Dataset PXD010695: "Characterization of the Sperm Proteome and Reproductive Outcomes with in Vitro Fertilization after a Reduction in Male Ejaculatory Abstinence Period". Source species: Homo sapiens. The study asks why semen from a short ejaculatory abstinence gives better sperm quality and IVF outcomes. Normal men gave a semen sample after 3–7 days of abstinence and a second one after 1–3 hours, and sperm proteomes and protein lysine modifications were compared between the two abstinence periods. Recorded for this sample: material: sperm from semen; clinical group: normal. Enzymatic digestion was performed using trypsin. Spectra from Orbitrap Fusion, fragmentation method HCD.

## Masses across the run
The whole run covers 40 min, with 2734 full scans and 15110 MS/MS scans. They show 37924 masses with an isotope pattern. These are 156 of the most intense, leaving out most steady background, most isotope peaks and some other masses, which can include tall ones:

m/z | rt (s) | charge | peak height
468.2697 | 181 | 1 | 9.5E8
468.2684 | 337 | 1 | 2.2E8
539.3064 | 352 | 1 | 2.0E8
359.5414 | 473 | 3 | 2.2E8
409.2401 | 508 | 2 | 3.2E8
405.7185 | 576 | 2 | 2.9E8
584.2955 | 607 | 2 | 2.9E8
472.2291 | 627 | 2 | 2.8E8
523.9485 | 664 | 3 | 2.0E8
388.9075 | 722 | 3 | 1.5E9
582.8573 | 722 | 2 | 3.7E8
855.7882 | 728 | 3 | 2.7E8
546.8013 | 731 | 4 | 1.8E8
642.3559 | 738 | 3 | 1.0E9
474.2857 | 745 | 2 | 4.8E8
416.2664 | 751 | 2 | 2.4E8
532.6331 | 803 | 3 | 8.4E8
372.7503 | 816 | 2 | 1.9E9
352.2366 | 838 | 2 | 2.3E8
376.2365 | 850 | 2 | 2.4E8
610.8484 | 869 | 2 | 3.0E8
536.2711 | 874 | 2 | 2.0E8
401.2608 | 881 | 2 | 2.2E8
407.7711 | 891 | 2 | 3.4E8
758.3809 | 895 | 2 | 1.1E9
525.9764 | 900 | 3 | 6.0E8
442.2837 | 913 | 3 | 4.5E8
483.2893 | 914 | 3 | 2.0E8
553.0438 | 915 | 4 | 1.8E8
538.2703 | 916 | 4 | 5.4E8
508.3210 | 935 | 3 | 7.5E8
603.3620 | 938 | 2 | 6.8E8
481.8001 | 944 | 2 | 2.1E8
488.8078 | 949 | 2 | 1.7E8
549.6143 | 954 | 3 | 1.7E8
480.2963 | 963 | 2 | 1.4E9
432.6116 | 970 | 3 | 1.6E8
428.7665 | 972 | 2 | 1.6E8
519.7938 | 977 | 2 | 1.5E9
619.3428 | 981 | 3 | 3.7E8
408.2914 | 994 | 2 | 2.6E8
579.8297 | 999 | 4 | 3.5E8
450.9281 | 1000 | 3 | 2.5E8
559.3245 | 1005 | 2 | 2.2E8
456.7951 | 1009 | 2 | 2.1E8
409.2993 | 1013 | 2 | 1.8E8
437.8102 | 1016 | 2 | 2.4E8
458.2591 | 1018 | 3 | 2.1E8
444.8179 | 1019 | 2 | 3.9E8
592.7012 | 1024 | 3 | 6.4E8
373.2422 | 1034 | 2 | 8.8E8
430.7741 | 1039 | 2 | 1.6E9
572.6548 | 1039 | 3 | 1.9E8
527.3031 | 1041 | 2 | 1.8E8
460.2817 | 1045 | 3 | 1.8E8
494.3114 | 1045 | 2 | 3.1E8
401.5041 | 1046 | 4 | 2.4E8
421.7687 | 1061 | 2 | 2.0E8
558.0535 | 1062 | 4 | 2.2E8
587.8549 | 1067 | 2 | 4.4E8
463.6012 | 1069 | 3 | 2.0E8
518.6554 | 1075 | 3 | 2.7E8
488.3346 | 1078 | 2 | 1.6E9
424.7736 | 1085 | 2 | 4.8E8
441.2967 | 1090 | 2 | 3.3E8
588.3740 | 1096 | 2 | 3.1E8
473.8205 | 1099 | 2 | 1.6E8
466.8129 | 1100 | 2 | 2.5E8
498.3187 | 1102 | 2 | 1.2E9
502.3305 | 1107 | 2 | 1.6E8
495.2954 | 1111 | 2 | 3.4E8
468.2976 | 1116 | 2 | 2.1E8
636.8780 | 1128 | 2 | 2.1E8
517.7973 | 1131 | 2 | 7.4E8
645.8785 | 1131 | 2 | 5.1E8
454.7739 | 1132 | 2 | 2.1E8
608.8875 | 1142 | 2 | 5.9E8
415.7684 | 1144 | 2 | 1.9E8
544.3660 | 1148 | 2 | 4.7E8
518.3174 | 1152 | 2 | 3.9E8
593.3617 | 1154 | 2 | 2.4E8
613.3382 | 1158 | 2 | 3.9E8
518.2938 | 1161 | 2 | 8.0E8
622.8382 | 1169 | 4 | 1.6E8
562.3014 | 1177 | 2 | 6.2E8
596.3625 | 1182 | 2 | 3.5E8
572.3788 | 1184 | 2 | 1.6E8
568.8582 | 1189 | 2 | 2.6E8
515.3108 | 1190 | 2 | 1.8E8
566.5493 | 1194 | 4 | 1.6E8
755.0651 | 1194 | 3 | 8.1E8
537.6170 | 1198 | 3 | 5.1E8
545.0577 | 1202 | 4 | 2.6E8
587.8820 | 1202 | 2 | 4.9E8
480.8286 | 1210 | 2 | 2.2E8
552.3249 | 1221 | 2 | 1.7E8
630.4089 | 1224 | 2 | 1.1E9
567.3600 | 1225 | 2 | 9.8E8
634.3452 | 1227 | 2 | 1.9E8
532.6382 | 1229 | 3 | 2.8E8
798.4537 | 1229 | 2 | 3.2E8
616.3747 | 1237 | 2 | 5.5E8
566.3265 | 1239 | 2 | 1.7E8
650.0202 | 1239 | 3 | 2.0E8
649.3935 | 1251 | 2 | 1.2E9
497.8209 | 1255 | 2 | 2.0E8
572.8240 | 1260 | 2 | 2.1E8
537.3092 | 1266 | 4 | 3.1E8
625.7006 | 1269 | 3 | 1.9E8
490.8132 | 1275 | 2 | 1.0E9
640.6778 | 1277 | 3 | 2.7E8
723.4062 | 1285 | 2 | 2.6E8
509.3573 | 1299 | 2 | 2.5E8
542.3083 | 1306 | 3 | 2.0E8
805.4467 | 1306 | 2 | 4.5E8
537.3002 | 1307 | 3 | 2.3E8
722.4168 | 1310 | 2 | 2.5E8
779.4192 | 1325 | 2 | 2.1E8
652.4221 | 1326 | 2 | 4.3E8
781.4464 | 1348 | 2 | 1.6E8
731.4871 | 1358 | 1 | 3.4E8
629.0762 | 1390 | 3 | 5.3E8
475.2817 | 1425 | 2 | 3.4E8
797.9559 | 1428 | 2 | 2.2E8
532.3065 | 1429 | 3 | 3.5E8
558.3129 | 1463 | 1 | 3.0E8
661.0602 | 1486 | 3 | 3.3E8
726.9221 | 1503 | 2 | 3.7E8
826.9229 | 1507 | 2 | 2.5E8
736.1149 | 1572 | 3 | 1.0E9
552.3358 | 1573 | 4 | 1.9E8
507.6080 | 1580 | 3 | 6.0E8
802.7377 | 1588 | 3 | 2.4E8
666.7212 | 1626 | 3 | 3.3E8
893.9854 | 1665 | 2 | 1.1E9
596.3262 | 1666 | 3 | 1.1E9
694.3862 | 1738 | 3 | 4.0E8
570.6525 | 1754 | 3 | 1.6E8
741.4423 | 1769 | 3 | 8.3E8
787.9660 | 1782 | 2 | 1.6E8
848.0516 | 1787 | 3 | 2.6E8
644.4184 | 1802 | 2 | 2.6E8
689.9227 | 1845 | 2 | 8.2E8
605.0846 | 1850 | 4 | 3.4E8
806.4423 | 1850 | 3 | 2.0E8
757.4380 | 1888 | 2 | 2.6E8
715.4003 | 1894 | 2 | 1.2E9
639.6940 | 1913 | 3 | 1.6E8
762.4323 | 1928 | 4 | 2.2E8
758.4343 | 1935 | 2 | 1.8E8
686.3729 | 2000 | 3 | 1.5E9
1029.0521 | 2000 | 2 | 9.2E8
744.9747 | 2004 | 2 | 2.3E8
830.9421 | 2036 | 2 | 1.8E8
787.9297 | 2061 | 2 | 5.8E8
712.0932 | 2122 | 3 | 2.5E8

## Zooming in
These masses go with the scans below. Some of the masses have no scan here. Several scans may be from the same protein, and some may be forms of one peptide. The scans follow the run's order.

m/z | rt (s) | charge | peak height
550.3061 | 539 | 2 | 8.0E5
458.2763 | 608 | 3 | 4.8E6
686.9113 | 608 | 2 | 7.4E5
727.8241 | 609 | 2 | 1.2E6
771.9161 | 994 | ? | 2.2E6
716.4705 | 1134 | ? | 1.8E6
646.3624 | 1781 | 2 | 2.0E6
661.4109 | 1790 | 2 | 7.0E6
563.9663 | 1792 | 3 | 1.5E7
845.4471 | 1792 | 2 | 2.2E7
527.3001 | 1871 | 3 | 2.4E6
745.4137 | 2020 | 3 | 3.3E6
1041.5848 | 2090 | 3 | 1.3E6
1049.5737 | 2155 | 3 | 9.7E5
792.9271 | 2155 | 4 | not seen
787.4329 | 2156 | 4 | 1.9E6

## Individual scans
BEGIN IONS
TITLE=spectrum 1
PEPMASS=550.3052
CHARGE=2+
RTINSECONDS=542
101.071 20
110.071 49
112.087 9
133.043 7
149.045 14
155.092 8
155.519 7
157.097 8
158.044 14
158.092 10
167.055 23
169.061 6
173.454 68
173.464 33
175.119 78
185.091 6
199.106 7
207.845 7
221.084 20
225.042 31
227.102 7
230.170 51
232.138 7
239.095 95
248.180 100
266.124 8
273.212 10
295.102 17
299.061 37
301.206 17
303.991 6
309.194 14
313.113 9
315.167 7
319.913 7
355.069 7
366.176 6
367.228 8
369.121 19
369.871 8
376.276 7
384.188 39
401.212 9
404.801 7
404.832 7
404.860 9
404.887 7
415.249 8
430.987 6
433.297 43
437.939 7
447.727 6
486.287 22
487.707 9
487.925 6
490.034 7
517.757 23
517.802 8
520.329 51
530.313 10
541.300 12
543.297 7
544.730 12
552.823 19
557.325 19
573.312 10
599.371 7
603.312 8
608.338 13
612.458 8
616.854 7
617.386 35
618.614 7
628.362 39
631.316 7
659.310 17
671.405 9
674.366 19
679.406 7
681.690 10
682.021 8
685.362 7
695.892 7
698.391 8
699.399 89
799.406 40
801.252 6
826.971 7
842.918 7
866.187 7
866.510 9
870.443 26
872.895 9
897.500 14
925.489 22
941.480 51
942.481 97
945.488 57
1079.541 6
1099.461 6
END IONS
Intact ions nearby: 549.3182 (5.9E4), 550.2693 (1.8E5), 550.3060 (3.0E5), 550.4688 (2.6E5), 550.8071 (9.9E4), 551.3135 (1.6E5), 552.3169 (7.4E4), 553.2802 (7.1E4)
Putative peptide: (+229.16)-AGGAAAAPER, 99%
Marked peaks: 112.087 immonium R-NH3, 158.092 y1-NH3, 175.119 y1, 230.170 whole tag, 273.212 a1, 301.206 b1, 384.188 y3-NH3, 401.212 y3, 415.249 b3, 486.287 b4, 541.300 p-H2O(2+), 557.325 b5, 628.362 b6, 671.405 a7, 685.362 y7, 699.399 b7, 799.406 y9, 897.500 a9, 925.489 b9

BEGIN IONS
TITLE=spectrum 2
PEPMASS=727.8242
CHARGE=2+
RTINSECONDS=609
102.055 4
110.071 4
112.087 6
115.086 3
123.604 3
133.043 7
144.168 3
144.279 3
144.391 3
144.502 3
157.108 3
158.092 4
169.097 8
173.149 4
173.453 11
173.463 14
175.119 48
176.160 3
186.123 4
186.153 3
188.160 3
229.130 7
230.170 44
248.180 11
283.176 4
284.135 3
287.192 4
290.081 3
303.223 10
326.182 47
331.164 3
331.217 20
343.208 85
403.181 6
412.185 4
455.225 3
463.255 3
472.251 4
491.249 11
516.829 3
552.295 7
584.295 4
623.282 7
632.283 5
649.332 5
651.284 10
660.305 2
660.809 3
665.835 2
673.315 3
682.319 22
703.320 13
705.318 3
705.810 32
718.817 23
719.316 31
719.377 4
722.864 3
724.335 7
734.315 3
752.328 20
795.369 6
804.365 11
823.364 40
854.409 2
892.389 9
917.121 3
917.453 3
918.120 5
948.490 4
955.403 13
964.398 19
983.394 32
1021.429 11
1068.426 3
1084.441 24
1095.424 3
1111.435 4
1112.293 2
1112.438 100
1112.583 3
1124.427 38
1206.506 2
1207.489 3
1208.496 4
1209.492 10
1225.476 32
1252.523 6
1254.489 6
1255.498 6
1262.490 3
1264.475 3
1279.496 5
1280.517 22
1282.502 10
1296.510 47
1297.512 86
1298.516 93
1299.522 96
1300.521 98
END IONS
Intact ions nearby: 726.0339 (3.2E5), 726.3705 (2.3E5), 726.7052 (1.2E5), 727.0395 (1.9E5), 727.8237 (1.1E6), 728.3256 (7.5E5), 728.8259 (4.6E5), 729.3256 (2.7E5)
Putative peptide: (+229.16)-TC(+57.02)C(+57.02)TAC(+57.02)EPAR, 99%
Marked peaks: 102.055 immonium E, 112.087 immonium R-NH3, 133.043 immonium C(cam), 157.108 y1-H2O, 158.092 y1-NH3, 169.097 internal PA, 175.119 y1, 229.130 y2-NH3, 230.170 whole tag, 290.081 internal C(+57.02)E, 303.223 a1, 326.182 y3-NH3, 331.217 b1, 343.208 y3, 455.225 y4-NH3, 463.255 a2, 472.251 y4, 491.249 b2, 623.282 a3, 632.283 y5, 651.284 b3, 703.320 y6, 718.817 p-H2O(2+), 719.316 p-NH3(2+), 724.335 a4, 734.315 b4-H2O, 752.328 b4, 795.369 a5, 804.365 y7, 823.364 b5, 955.403 a6, 964.398 y8, 983.394 b6, 1084.441 a7, 1112.438 b7, 1124.427 y9, 1209.492 b8, 1280.517 b9

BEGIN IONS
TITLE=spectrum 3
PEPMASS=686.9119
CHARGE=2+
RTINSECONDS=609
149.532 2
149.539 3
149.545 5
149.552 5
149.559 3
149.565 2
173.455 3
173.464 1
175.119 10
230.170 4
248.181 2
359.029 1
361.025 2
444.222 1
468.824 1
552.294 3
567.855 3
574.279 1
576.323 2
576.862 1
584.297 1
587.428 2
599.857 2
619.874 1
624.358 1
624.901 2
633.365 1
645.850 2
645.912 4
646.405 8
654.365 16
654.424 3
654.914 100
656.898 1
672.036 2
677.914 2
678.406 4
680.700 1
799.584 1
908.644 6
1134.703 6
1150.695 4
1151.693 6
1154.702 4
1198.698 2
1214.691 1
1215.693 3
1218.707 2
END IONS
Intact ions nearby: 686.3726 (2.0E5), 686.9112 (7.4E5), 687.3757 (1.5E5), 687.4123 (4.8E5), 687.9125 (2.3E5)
Putative peptide: (+229.16)-K(+229.16)VLHM(+15.99)DR, 90%
Marked peaks: 175.119 y1, 230.170 whole tag, 468.824 b4(2+), 587.428 b1, 599.857 b6(2+), 654.914 p-CH4SO(2+), 677.914 p-H2O(2+), 678.406 p-NH3(2+), 799.584 b3, 1134.703 b6-CH4SO, 1198.698 b6

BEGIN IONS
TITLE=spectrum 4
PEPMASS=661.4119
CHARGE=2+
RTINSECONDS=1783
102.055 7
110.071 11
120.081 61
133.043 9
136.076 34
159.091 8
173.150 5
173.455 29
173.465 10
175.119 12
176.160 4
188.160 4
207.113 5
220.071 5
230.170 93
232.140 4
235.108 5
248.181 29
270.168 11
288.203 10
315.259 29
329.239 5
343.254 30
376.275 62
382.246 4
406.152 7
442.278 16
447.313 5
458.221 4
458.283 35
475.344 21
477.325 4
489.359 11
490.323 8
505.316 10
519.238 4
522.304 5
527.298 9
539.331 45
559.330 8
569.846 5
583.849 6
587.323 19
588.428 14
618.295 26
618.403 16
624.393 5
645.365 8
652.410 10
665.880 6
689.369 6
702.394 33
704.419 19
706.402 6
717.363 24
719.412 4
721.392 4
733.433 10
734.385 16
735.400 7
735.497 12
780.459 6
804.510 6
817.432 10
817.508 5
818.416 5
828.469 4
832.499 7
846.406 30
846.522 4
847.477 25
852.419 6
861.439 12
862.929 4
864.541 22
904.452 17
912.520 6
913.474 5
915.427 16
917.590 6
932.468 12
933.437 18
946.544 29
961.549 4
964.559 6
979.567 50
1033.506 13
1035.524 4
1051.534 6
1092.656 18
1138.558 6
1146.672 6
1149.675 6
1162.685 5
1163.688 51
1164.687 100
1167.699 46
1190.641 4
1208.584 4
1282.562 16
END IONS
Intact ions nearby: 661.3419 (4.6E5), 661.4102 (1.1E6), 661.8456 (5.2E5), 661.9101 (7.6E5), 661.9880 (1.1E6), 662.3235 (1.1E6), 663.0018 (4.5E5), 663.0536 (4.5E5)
Putative peptide: (+229.16)-LDEFLVK(+229.16), 60%; else (+229.16)-IDEFIVK(+229.16), 40%
The I/L forms fit the peaks equally well.
Marked peaks, assuming the first: 102.055 immonium E, 120.081 immonium F, 230.170 whole tag, 315.259 a1, 343.254 b1, 376.275 y1, 458.283 b2, 475.344 y2, 559.330 a3, 587.323 b3, 588.428 y3, 652.410 p-H2O(2+), 706.402 a4, 734.385 b4, 735.497 y4, 846.522 y5-H2O, 847.477 b5, 864.541 y5, 946.544 b6, 961.549 y6-H2O, 979.567 y6

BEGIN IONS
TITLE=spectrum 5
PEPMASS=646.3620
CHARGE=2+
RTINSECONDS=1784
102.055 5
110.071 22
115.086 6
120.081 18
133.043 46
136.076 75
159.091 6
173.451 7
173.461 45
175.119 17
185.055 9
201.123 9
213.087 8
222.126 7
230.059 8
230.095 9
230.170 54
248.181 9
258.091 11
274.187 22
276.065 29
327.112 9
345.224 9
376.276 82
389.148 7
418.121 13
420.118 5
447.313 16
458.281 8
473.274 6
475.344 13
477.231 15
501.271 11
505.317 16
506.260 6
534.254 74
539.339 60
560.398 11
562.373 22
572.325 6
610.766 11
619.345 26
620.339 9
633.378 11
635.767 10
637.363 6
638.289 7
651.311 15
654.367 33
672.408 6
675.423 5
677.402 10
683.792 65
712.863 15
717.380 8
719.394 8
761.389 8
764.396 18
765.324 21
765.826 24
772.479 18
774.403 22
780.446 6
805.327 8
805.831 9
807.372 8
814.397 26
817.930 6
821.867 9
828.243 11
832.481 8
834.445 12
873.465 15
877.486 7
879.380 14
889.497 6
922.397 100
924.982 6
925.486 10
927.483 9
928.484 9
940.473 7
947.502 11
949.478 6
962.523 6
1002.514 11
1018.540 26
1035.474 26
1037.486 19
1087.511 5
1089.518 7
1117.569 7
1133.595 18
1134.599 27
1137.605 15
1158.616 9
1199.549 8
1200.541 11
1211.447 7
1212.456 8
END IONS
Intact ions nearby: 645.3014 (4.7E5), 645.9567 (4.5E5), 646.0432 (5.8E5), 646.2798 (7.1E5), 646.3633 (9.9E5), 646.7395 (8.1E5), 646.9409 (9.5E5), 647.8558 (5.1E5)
Putative peptide: (+229.16)-LDNFLGEVR, 90%
Marked peaks: 102.055 immonium E, 120.081 immonium F, 175.119 y1, 230.170 whole tag, 274.187 y2, 458.281 b2, 572.325 b3, 637.363 p-H2O(2+), 719.394 b4, 832.481 b5, 834.445 y7, 889.497 b6, 949.478 y8, 1018.540 b7

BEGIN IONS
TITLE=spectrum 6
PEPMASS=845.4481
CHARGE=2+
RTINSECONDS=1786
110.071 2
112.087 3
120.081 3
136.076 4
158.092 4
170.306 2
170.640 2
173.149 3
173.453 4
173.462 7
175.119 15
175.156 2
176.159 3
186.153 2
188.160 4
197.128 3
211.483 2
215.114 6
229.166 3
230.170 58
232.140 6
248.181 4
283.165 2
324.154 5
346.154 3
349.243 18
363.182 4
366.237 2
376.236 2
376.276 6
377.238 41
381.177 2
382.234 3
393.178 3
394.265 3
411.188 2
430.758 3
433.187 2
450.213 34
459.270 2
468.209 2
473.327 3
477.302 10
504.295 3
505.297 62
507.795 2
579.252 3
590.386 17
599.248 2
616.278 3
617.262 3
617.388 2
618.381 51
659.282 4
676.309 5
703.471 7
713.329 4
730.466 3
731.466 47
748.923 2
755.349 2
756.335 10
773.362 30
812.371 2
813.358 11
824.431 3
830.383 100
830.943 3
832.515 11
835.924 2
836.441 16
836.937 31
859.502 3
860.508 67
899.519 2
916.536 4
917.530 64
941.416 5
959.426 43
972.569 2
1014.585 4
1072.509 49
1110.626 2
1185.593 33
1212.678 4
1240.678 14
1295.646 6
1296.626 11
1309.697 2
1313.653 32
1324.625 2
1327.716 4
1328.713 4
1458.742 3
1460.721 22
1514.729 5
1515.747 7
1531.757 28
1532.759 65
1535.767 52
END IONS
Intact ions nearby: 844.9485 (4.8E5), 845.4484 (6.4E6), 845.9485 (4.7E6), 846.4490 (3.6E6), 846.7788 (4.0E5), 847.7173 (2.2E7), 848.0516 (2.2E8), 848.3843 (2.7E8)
Putative peptide: (+229.16)-FQLLEGPPESMGR, 99%
Marked peaks: 112.087 immonium R-NH3, 120.081 immonium F, 158.092 y1-NH3, 175.119 y1, 215.114 y2-NH3, 230.170 whole tag, 232.140 y2, 324.154 internal PPE, 346.154 y3-NH3, 349.243 a1, 363.182 y3, 377.238 b1, 381.177 internal EGPP, 411.188 internal PPES, 433.187 y4-NH3, 450.213 y4, 477.302 a2, 505.297 b2, 579.252 y5, 590.386 a3, 599.248 internal PPESMG, 618.381 b3, 659.282 y6-NH3, 676.309 y6, 703.471 a4, 731.466 b4, 755.349 y7-H2O, 756.335 y7-NH3, 773.362 y7, 812.371 y8-H2O, 813.358 y8-NH3, 830.383 y8, 832.515 a5, 836.441 p-H2O(2+), 836.937 p-NH3(2+), 860.508 b5, 899.519 b6-H2O, 917.530 b6, 941.416 y9-H2O, 959.426 y9, 1014.585 b7, 1072.509 y10, 1185.593 y11, 1212.678 a9, 1240.678 b9, 1295.646 y12-H2O, 1296.626 y12-NH3, 1309.697 b10-H2O, 1313.653 y12, 1327.716 b10, 1328.713 b10+i, 1458.742 b11

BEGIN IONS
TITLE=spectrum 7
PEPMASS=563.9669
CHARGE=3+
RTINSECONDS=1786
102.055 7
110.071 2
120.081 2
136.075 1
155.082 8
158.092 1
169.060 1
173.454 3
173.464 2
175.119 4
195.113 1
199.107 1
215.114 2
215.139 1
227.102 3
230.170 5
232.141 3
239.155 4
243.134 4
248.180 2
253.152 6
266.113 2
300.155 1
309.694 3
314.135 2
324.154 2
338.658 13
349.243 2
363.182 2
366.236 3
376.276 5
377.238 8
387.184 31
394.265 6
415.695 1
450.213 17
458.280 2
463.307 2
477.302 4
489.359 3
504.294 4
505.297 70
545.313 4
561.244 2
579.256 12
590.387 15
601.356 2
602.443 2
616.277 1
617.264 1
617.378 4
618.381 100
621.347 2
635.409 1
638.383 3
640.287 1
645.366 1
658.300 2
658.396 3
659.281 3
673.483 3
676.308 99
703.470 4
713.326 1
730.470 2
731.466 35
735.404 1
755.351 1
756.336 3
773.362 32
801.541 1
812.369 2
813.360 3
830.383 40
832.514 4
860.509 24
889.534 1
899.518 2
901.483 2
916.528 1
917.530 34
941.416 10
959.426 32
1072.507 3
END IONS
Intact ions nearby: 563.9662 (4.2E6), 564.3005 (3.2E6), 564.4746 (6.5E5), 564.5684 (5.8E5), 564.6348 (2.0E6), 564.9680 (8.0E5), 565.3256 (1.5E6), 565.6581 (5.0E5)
Same neutral mass as scan 6, in a different charge state and at about the same time. Shared peaks include scan 6's y3, y4, y5, y6, y7, y8, y9 and y10.
Putative peptide: (+229.16)-FQLLEGPPESMGR, 99%
Marked peaks: 102.055 immonium E, 120.081 immonium F, 155.082 internal GP, 158.092 y1-NH3, 175.119 y1, 195.113 internal PP, 199.107 internal PE-CO, 215.114 y2-NH3, 215.139 internal LE-CO, 227.102 internal PE, 230.170 whole tag, 232.141 y2, 243.134 internal LE, 300.155 internal LEG, 314.135 internal PES, 324.154 internal PPE, 338.658 y6(2+), 349.243 a1, 363.182 y3, 377.238 b1, 387.184 y7(2+), 415.695 y8(2+), 450.213 y4, 477.302 a2, 505.297 b2, 561.244 y5-H2O, 579.256 y5, 590.387 a3, 601.356 b3-NH3, 618.381 b3, 658.300 y6-H2O, 659.281 y6-NH3, 676.308 y6, 703.470 a4, 731.466 b4, 755.351 y7-H2O, 756.336 y7-NH3, 773.362 y7, 812.369 y8-H2O, 813.360 y8-NH3, 830.383 y8, 832.514 a5, 860.509 b5, 889.534 a6, 899.518 b6-H2O, 917.530 b6, 941.416 y9-H2O, 959.426 y9, 1072.507 y10

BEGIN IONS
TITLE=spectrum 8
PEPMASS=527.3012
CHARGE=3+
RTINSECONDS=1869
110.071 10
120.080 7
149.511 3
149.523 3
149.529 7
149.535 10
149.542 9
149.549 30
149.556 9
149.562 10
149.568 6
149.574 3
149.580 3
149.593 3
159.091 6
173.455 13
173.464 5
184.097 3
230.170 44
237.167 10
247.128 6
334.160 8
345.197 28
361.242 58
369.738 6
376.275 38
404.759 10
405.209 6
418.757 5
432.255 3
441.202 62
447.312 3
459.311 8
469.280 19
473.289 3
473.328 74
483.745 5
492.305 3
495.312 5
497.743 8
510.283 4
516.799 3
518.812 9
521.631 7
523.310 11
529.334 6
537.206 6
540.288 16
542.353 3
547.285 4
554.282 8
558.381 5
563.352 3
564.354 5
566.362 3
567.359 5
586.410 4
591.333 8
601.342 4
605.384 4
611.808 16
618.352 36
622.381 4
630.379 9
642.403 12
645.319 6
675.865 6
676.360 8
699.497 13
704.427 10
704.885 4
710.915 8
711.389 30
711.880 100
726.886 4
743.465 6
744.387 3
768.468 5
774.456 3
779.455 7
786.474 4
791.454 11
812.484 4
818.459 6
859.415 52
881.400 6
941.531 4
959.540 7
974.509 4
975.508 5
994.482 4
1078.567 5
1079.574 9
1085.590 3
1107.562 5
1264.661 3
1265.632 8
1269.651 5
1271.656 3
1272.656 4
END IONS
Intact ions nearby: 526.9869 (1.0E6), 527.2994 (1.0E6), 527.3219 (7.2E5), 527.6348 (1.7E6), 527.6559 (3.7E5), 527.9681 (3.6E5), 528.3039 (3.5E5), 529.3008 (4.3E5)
Putative peptide: (+229.16)-DWNVDLIPK(+229.16) + a sodium ion in place of a proton (+21.982 Da) (site open), 90%
Marked peaks: 159.091 immonium W, 230.170 whole tag, 237.167 y2(2+), 345.197 b1, 376.275 y1, 418.757 y5(2+), 473.328 y2, 516.799 y7-NH3(2+), 537.206 internal WNVD(+21.98), 586.410 y3, 618.352 y8(2+), 645.319 b3, 699.497 y4, 744.387 b4, 881.400 b5, 994.482 b6, 1079.574 a7, 1107.562 b7

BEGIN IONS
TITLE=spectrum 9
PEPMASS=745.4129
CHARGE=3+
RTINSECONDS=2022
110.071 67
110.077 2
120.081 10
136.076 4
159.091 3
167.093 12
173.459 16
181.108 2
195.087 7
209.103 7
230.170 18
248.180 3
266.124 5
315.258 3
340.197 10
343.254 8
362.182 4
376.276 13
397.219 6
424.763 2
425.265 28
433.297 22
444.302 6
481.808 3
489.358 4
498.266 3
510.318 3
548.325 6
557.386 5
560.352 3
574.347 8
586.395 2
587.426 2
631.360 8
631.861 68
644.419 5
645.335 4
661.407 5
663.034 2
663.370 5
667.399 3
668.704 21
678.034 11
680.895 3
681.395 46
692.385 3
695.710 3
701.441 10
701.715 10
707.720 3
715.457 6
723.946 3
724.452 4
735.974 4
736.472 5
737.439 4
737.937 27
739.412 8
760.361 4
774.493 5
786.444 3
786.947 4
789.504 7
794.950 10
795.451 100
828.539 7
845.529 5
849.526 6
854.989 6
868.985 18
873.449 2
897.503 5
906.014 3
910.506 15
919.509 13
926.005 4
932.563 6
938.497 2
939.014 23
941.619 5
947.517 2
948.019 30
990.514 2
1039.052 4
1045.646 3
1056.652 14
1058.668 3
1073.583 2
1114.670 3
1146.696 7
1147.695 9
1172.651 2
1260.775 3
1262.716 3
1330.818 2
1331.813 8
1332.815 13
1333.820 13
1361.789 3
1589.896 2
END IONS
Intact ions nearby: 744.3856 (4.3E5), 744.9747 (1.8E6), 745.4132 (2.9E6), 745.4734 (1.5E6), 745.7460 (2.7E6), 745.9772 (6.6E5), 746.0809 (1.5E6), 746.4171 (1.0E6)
Putative peptide: (+229.16)-K(+229.16)FDLGQDVIDFTGHAL, 99%
Marked peaks: 110.071 immonium H, 120.081 immonium F, 167.093 internal GH-CO, 181.108 internal HA-CO, 195.087 internal GH, 209.103 internal HA, 230.170 whole tag, 266.124 internal GHA, 340.197 y3, 397.219 y4, 425.265 b3(2+), 481.808 b4(2+), 498.266 y5, 510.318 b5(2+), 574.347 b6(2+), 587.426 b1, 631.861 b7(2+), 645.335 y6, 681.395 b8(2+), 737.937 b9(2+), 739.412 p-H2O(3+), 760.361 y7, 786.444 b10-H2O(2+), 786.947 b10-H2O(2+)+i, 795.451 b10(2+), 849.526 b3, 868.985 b11(2+), 873.449 y8, 910.506 b12-H2O(2+), 919.509 b12(2+), 939.014 b13-H2O(2+), 948.019 b13(2+), 1147.695 b6, 1262.716 b7, 1361.789 b8, 1589.896 b10

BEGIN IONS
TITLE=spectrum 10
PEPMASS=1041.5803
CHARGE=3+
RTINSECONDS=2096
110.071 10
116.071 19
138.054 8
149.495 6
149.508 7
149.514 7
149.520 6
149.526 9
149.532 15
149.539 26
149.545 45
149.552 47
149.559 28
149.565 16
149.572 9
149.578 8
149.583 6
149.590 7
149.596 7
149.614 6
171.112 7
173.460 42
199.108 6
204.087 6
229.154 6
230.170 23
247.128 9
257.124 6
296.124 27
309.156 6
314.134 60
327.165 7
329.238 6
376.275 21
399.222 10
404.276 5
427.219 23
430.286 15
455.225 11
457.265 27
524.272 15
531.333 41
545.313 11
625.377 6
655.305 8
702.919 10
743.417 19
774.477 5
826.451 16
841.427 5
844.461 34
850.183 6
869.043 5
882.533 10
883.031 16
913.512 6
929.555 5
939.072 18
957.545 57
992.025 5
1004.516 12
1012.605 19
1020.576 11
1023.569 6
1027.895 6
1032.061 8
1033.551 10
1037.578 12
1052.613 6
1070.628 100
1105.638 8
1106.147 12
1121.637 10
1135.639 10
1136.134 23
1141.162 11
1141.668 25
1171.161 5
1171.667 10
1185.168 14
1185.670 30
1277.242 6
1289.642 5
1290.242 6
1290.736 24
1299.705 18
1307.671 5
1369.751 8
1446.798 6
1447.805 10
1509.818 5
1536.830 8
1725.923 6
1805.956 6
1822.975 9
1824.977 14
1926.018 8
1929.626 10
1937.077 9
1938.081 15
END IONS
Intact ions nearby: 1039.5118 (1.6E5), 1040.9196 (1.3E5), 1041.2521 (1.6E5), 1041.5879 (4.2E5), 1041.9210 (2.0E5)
Putative peptide: (+229.16)-SLTPDTLLPTQ(+0.98)QAEVLHPVVPLPTDLP at M+1, 45%; else (+229.16)-SLTPDTLLPTQQAEVLHPVVPLPTDLP at M+2, 25%; else (+229.16)-SLTPDTLLPTQQ(+0.98)AEVLHPVVPLPTDLP at M+1, 20%
Either deamidation, or the instrument picked a heavier isotope.
Marked peaks, assuming the first: 110.071 immonium H, 116.071 y1, 229.154 y2, 230.170 whole tag, 296.124 internal TPD-H2O, 314.134 internal TPD, 427.219 y4-H2O, 430.286 b2, 524.272 y5-H2O, 531.333 b3, 743.417 b5, 826.451 b6-H2O, 844.461 b6, 929.555 a7, 957.545 b7, 1052.613 b8-H2O, 1070.628 b8, 1136.134 b19(2+), 1185.670 b20(2+), 1290.736 b22(2+), 1725.923 b14, 1824.977 b15, 1938.081 b16

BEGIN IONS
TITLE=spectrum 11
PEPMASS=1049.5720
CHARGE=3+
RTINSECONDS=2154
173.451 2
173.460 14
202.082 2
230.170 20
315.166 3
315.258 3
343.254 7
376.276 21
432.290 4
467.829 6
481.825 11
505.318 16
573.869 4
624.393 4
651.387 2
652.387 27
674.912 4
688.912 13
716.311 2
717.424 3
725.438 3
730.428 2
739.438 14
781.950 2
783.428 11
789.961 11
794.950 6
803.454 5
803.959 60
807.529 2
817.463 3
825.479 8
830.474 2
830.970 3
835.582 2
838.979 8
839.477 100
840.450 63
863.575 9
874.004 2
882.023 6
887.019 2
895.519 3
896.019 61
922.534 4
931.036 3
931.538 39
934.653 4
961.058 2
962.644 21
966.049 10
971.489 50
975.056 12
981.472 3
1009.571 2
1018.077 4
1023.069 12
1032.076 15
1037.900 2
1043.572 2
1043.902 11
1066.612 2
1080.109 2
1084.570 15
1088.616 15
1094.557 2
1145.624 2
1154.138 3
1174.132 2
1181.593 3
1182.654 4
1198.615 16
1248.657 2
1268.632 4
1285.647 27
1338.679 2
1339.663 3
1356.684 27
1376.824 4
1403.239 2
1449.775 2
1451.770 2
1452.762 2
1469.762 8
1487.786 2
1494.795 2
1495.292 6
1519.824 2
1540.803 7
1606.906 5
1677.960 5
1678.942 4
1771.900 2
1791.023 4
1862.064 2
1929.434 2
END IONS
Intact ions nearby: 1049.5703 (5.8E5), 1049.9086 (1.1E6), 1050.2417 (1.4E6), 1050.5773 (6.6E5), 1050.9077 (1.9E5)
Putative peptide: (+229.16)-IYK(+229.16)VPSTETEALASNLMGMFEK(+229.16), 99%
Marked peaks: 202.082 internal SN, 230.170 whole tag, 315.166 internal SNL, 315.258 a1, 343.254 b1, 376.276 y1, 432.290 b3(2+), 481.825 b4(2+), 505.318 y2, 573.869 b6(2+), 624.393 b7(2+), 652.387 y3, 688.912 b8(2+), 730.428 b9-H2O(2+), 739.438 b9(2+), 783.428 y4, 794.950 b10-H2O(2+), 803.959 b10(2+), 830.474 b11-H2O(2+), 830.970 b11-NH3(2+), 835.582 a3, 839.477 b11(2+), 840.450 y5, 863.575 b3, 887.019 b12-H2O(2+), 896.019 b12(2+), 922.534 b13-H2O(2+), 931.538 b13(2+), 934.653 a4, 962.644 b4, 966.049 b14-H2O(2+), 971.489 y6, 975.056 b14(2+), 1023.069 b15-H2O(2+), 1032.076 b15(2+), 1043.572 p-H2O(3+), 1043.902 p-NH3(3+), 1080.109 b16-NH3(2+), 1084.570 y7, 1088.616 b16(2+), 1145.624 b17-NH3(2+), 1154.138 b17(2+), 1174.132 b18-NH3(2+), 1181.593 y8-NH3, 1182.654 b18(2+), 1198.615 y8, 1268.632 y9-NH3, 1285.647 y9, 1338.679 y10-H2O, 1339.663 y10-NH3, 1356.684 y10, 1376.824 b8, 1451.770 y11-H2O, 1452.762 y11-H2O+i, 1469.762 y11, 1540.803 y12, 1606.906 b10, 1677.960 b11, 1791.023 b12, 1862.064 b13

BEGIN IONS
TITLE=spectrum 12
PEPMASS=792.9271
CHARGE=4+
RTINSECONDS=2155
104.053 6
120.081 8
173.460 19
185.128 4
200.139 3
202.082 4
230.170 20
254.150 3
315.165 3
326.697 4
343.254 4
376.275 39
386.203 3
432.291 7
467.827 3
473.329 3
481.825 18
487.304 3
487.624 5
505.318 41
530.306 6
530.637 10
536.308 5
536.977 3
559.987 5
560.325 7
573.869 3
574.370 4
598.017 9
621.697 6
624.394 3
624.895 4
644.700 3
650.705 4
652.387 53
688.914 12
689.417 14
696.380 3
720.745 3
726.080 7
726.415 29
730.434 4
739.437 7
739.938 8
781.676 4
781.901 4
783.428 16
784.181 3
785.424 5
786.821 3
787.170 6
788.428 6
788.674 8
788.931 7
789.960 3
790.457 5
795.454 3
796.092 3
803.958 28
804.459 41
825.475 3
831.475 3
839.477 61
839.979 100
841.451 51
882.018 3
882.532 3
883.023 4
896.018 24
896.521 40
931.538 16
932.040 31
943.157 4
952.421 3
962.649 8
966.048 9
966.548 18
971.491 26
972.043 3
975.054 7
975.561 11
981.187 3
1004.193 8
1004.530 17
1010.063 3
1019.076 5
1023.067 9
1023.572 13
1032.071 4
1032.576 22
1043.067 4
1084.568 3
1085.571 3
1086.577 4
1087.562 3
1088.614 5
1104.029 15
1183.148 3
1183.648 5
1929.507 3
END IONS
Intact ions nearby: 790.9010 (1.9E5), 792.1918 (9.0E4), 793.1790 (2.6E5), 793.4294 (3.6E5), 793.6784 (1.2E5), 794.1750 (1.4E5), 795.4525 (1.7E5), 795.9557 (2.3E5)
Putative peptide: no confident match

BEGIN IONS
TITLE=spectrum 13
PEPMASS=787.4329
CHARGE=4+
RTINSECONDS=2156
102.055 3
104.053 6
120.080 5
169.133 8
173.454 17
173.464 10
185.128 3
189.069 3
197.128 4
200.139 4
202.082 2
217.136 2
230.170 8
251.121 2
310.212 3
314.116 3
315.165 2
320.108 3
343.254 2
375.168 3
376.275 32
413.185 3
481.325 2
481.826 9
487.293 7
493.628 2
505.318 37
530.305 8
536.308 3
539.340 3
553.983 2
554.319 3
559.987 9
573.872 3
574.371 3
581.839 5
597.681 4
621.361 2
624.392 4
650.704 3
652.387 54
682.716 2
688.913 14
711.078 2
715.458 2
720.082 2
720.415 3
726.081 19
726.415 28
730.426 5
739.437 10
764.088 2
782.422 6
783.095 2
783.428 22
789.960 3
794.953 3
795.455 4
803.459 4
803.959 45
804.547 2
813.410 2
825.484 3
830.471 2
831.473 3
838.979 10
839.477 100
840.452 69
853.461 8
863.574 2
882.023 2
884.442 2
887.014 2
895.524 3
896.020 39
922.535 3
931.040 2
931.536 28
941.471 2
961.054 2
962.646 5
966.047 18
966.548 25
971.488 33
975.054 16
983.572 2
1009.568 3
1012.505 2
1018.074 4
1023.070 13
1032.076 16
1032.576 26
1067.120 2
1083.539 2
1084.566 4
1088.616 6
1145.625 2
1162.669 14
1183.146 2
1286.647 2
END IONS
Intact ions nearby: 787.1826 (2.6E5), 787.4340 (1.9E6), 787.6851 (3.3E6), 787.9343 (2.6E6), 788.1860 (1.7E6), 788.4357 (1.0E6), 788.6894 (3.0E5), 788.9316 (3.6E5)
The same neutral mass as scan 11, at another charge and at about the same time. The peaks in common include that scan's b16(2+), y1, y2, y3, y4, y5, y6 and y7.
Putative peptide: (+229.16)-IYK(+229.16)VPSTETEALASNLMGMFEK(+229.16), 99%
Marked peaks: 102.055 immonium E, 104.053 immonium M, 120.080 immonium F, 169.133 internal VP-CO, 185.128 internal AL, 189.069 internal MG, 197.128 internal VP, 202.082 internal SN, 230.170 whole tag, 315.165 internal SNL, 320.108 internal MGM, 343.254 b1, 376.275 y1, 481.826 b4(2+), 505.318 y2, 573.872 b6(2+), 574.371 b6(2+)+i, 624.392 b7(2+), 652.387 y3, 688.913 b8(2+), 730.426 b9-H2O(2+), 739.437 b9(2+), 783.428 y4, 794.953 b10-H2O(2+), 795.455 b10-H2O(2+)+i, 803.959 b10(2+), 830.471 b11-H2O(2+), 839.477 b11(2+), 840.452 y5, 863.574 b3, 887.014 b12-H2O(2+), 896.020 b12(2+), 922.535 b13-H2O(2+), 931.536 b13(2+), 941.471 y15-H2O(2+), 962.646 b4, 966.047 b14-H2O(2+), 966.548 b14-NH3(2+), 971.488 y6, 975.054 b14(2+), 1023.070 b15-H2O(2+), 1032.076 b15(2+), 1032.576 b15(2+)+i, 1084.566 y7, 1088.616 b16(2+), 1145.625 b17-NH3(2+)

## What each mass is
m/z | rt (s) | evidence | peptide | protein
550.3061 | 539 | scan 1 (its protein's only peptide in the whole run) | (+229.16)-AGGAAAAPER | PARP12 (rests on one peptide)
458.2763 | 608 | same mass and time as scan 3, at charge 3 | (+229.16)-K(+229.16)VLHM(+15.99)DR | GDI1 (or a close relative)
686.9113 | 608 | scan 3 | (+229.16)-K(+229.16)VLHM(+15.99)DR | GDI1 (or a close relative)
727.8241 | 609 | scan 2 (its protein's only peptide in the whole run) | (+229.16)-TC(+57.02)C(+57.02)TAC(+57.02)EPAR | CFAP65 (rests on one peptide)
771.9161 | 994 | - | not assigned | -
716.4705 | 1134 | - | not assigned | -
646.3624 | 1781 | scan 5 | (+229.16)-LDNFLGEVR | MACF1
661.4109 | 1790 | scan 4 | (+229.16)-LDEFLVK(+229.16) (I or L uncertain) | MACF1 (or a close relative)
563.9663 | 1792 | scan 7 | (+229.16)-FQLLEGPPESMGR | GDI1
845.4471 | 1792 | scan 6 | (+229.16)-FQLLEGPPESMGR | GDI1
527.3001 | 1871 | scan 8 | (+229.16)-DWNVDLIPK(+229.16) plus a sodium ion in place of a proton (+21.982 Da), site not determined | GDI1 (or a close relative)
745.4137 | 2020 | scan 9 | (+229.16)-K(+229.16)FDLGQDVIDFTGHAL | GDI1 (or a close relative)
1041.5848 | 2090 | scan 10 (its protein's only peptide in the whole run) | (+229.16)-SLTPDTLLPTQ(+0.98)QAEVLHPVVPLPTDLP at M+1 (uncertain) | CFAP65 (rests on one peptide)
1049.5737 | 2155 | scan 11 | (+229.16)-IYK(+229.16)VPSTETEALASNLMGMFEK(+229.16) | GDI1
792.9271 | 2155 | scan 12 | not assigned | -
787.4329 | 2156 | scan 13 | (+229.16)-IYK(+229.16)VPSTETEALASNLMGMFEK(+229.16) | GDI1

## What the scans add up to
- Scans 2 and 10: 2 peptides of Cilia- and flagella-associated protein 65 (CFAP65, Q6ZU64). These scans cover residues 1561-1570 and 1899-1925 of its 1925 residues.
- Scans 3, 6, 7, 8, 9, 11 and 13: 5 peptides of Rab GDP dissociation inhibitor alpha (GDI1, P31150). These scans cover residues 29-35, 56-68, 71-79, 116-137 and 174-189 of its 447 residues. 3 of the peptides could also come from a close relative.
- Scans 4 and 5: 2 peptides of Microtubule-actin cross-linking factor 1, isoforms 1/2/3/4/5 (MACF1, Q9UPN3). These scans cover residues 6631-6639 and 7178-7184 of its 7388 residues. 1 of the peptides could also come from a close relative.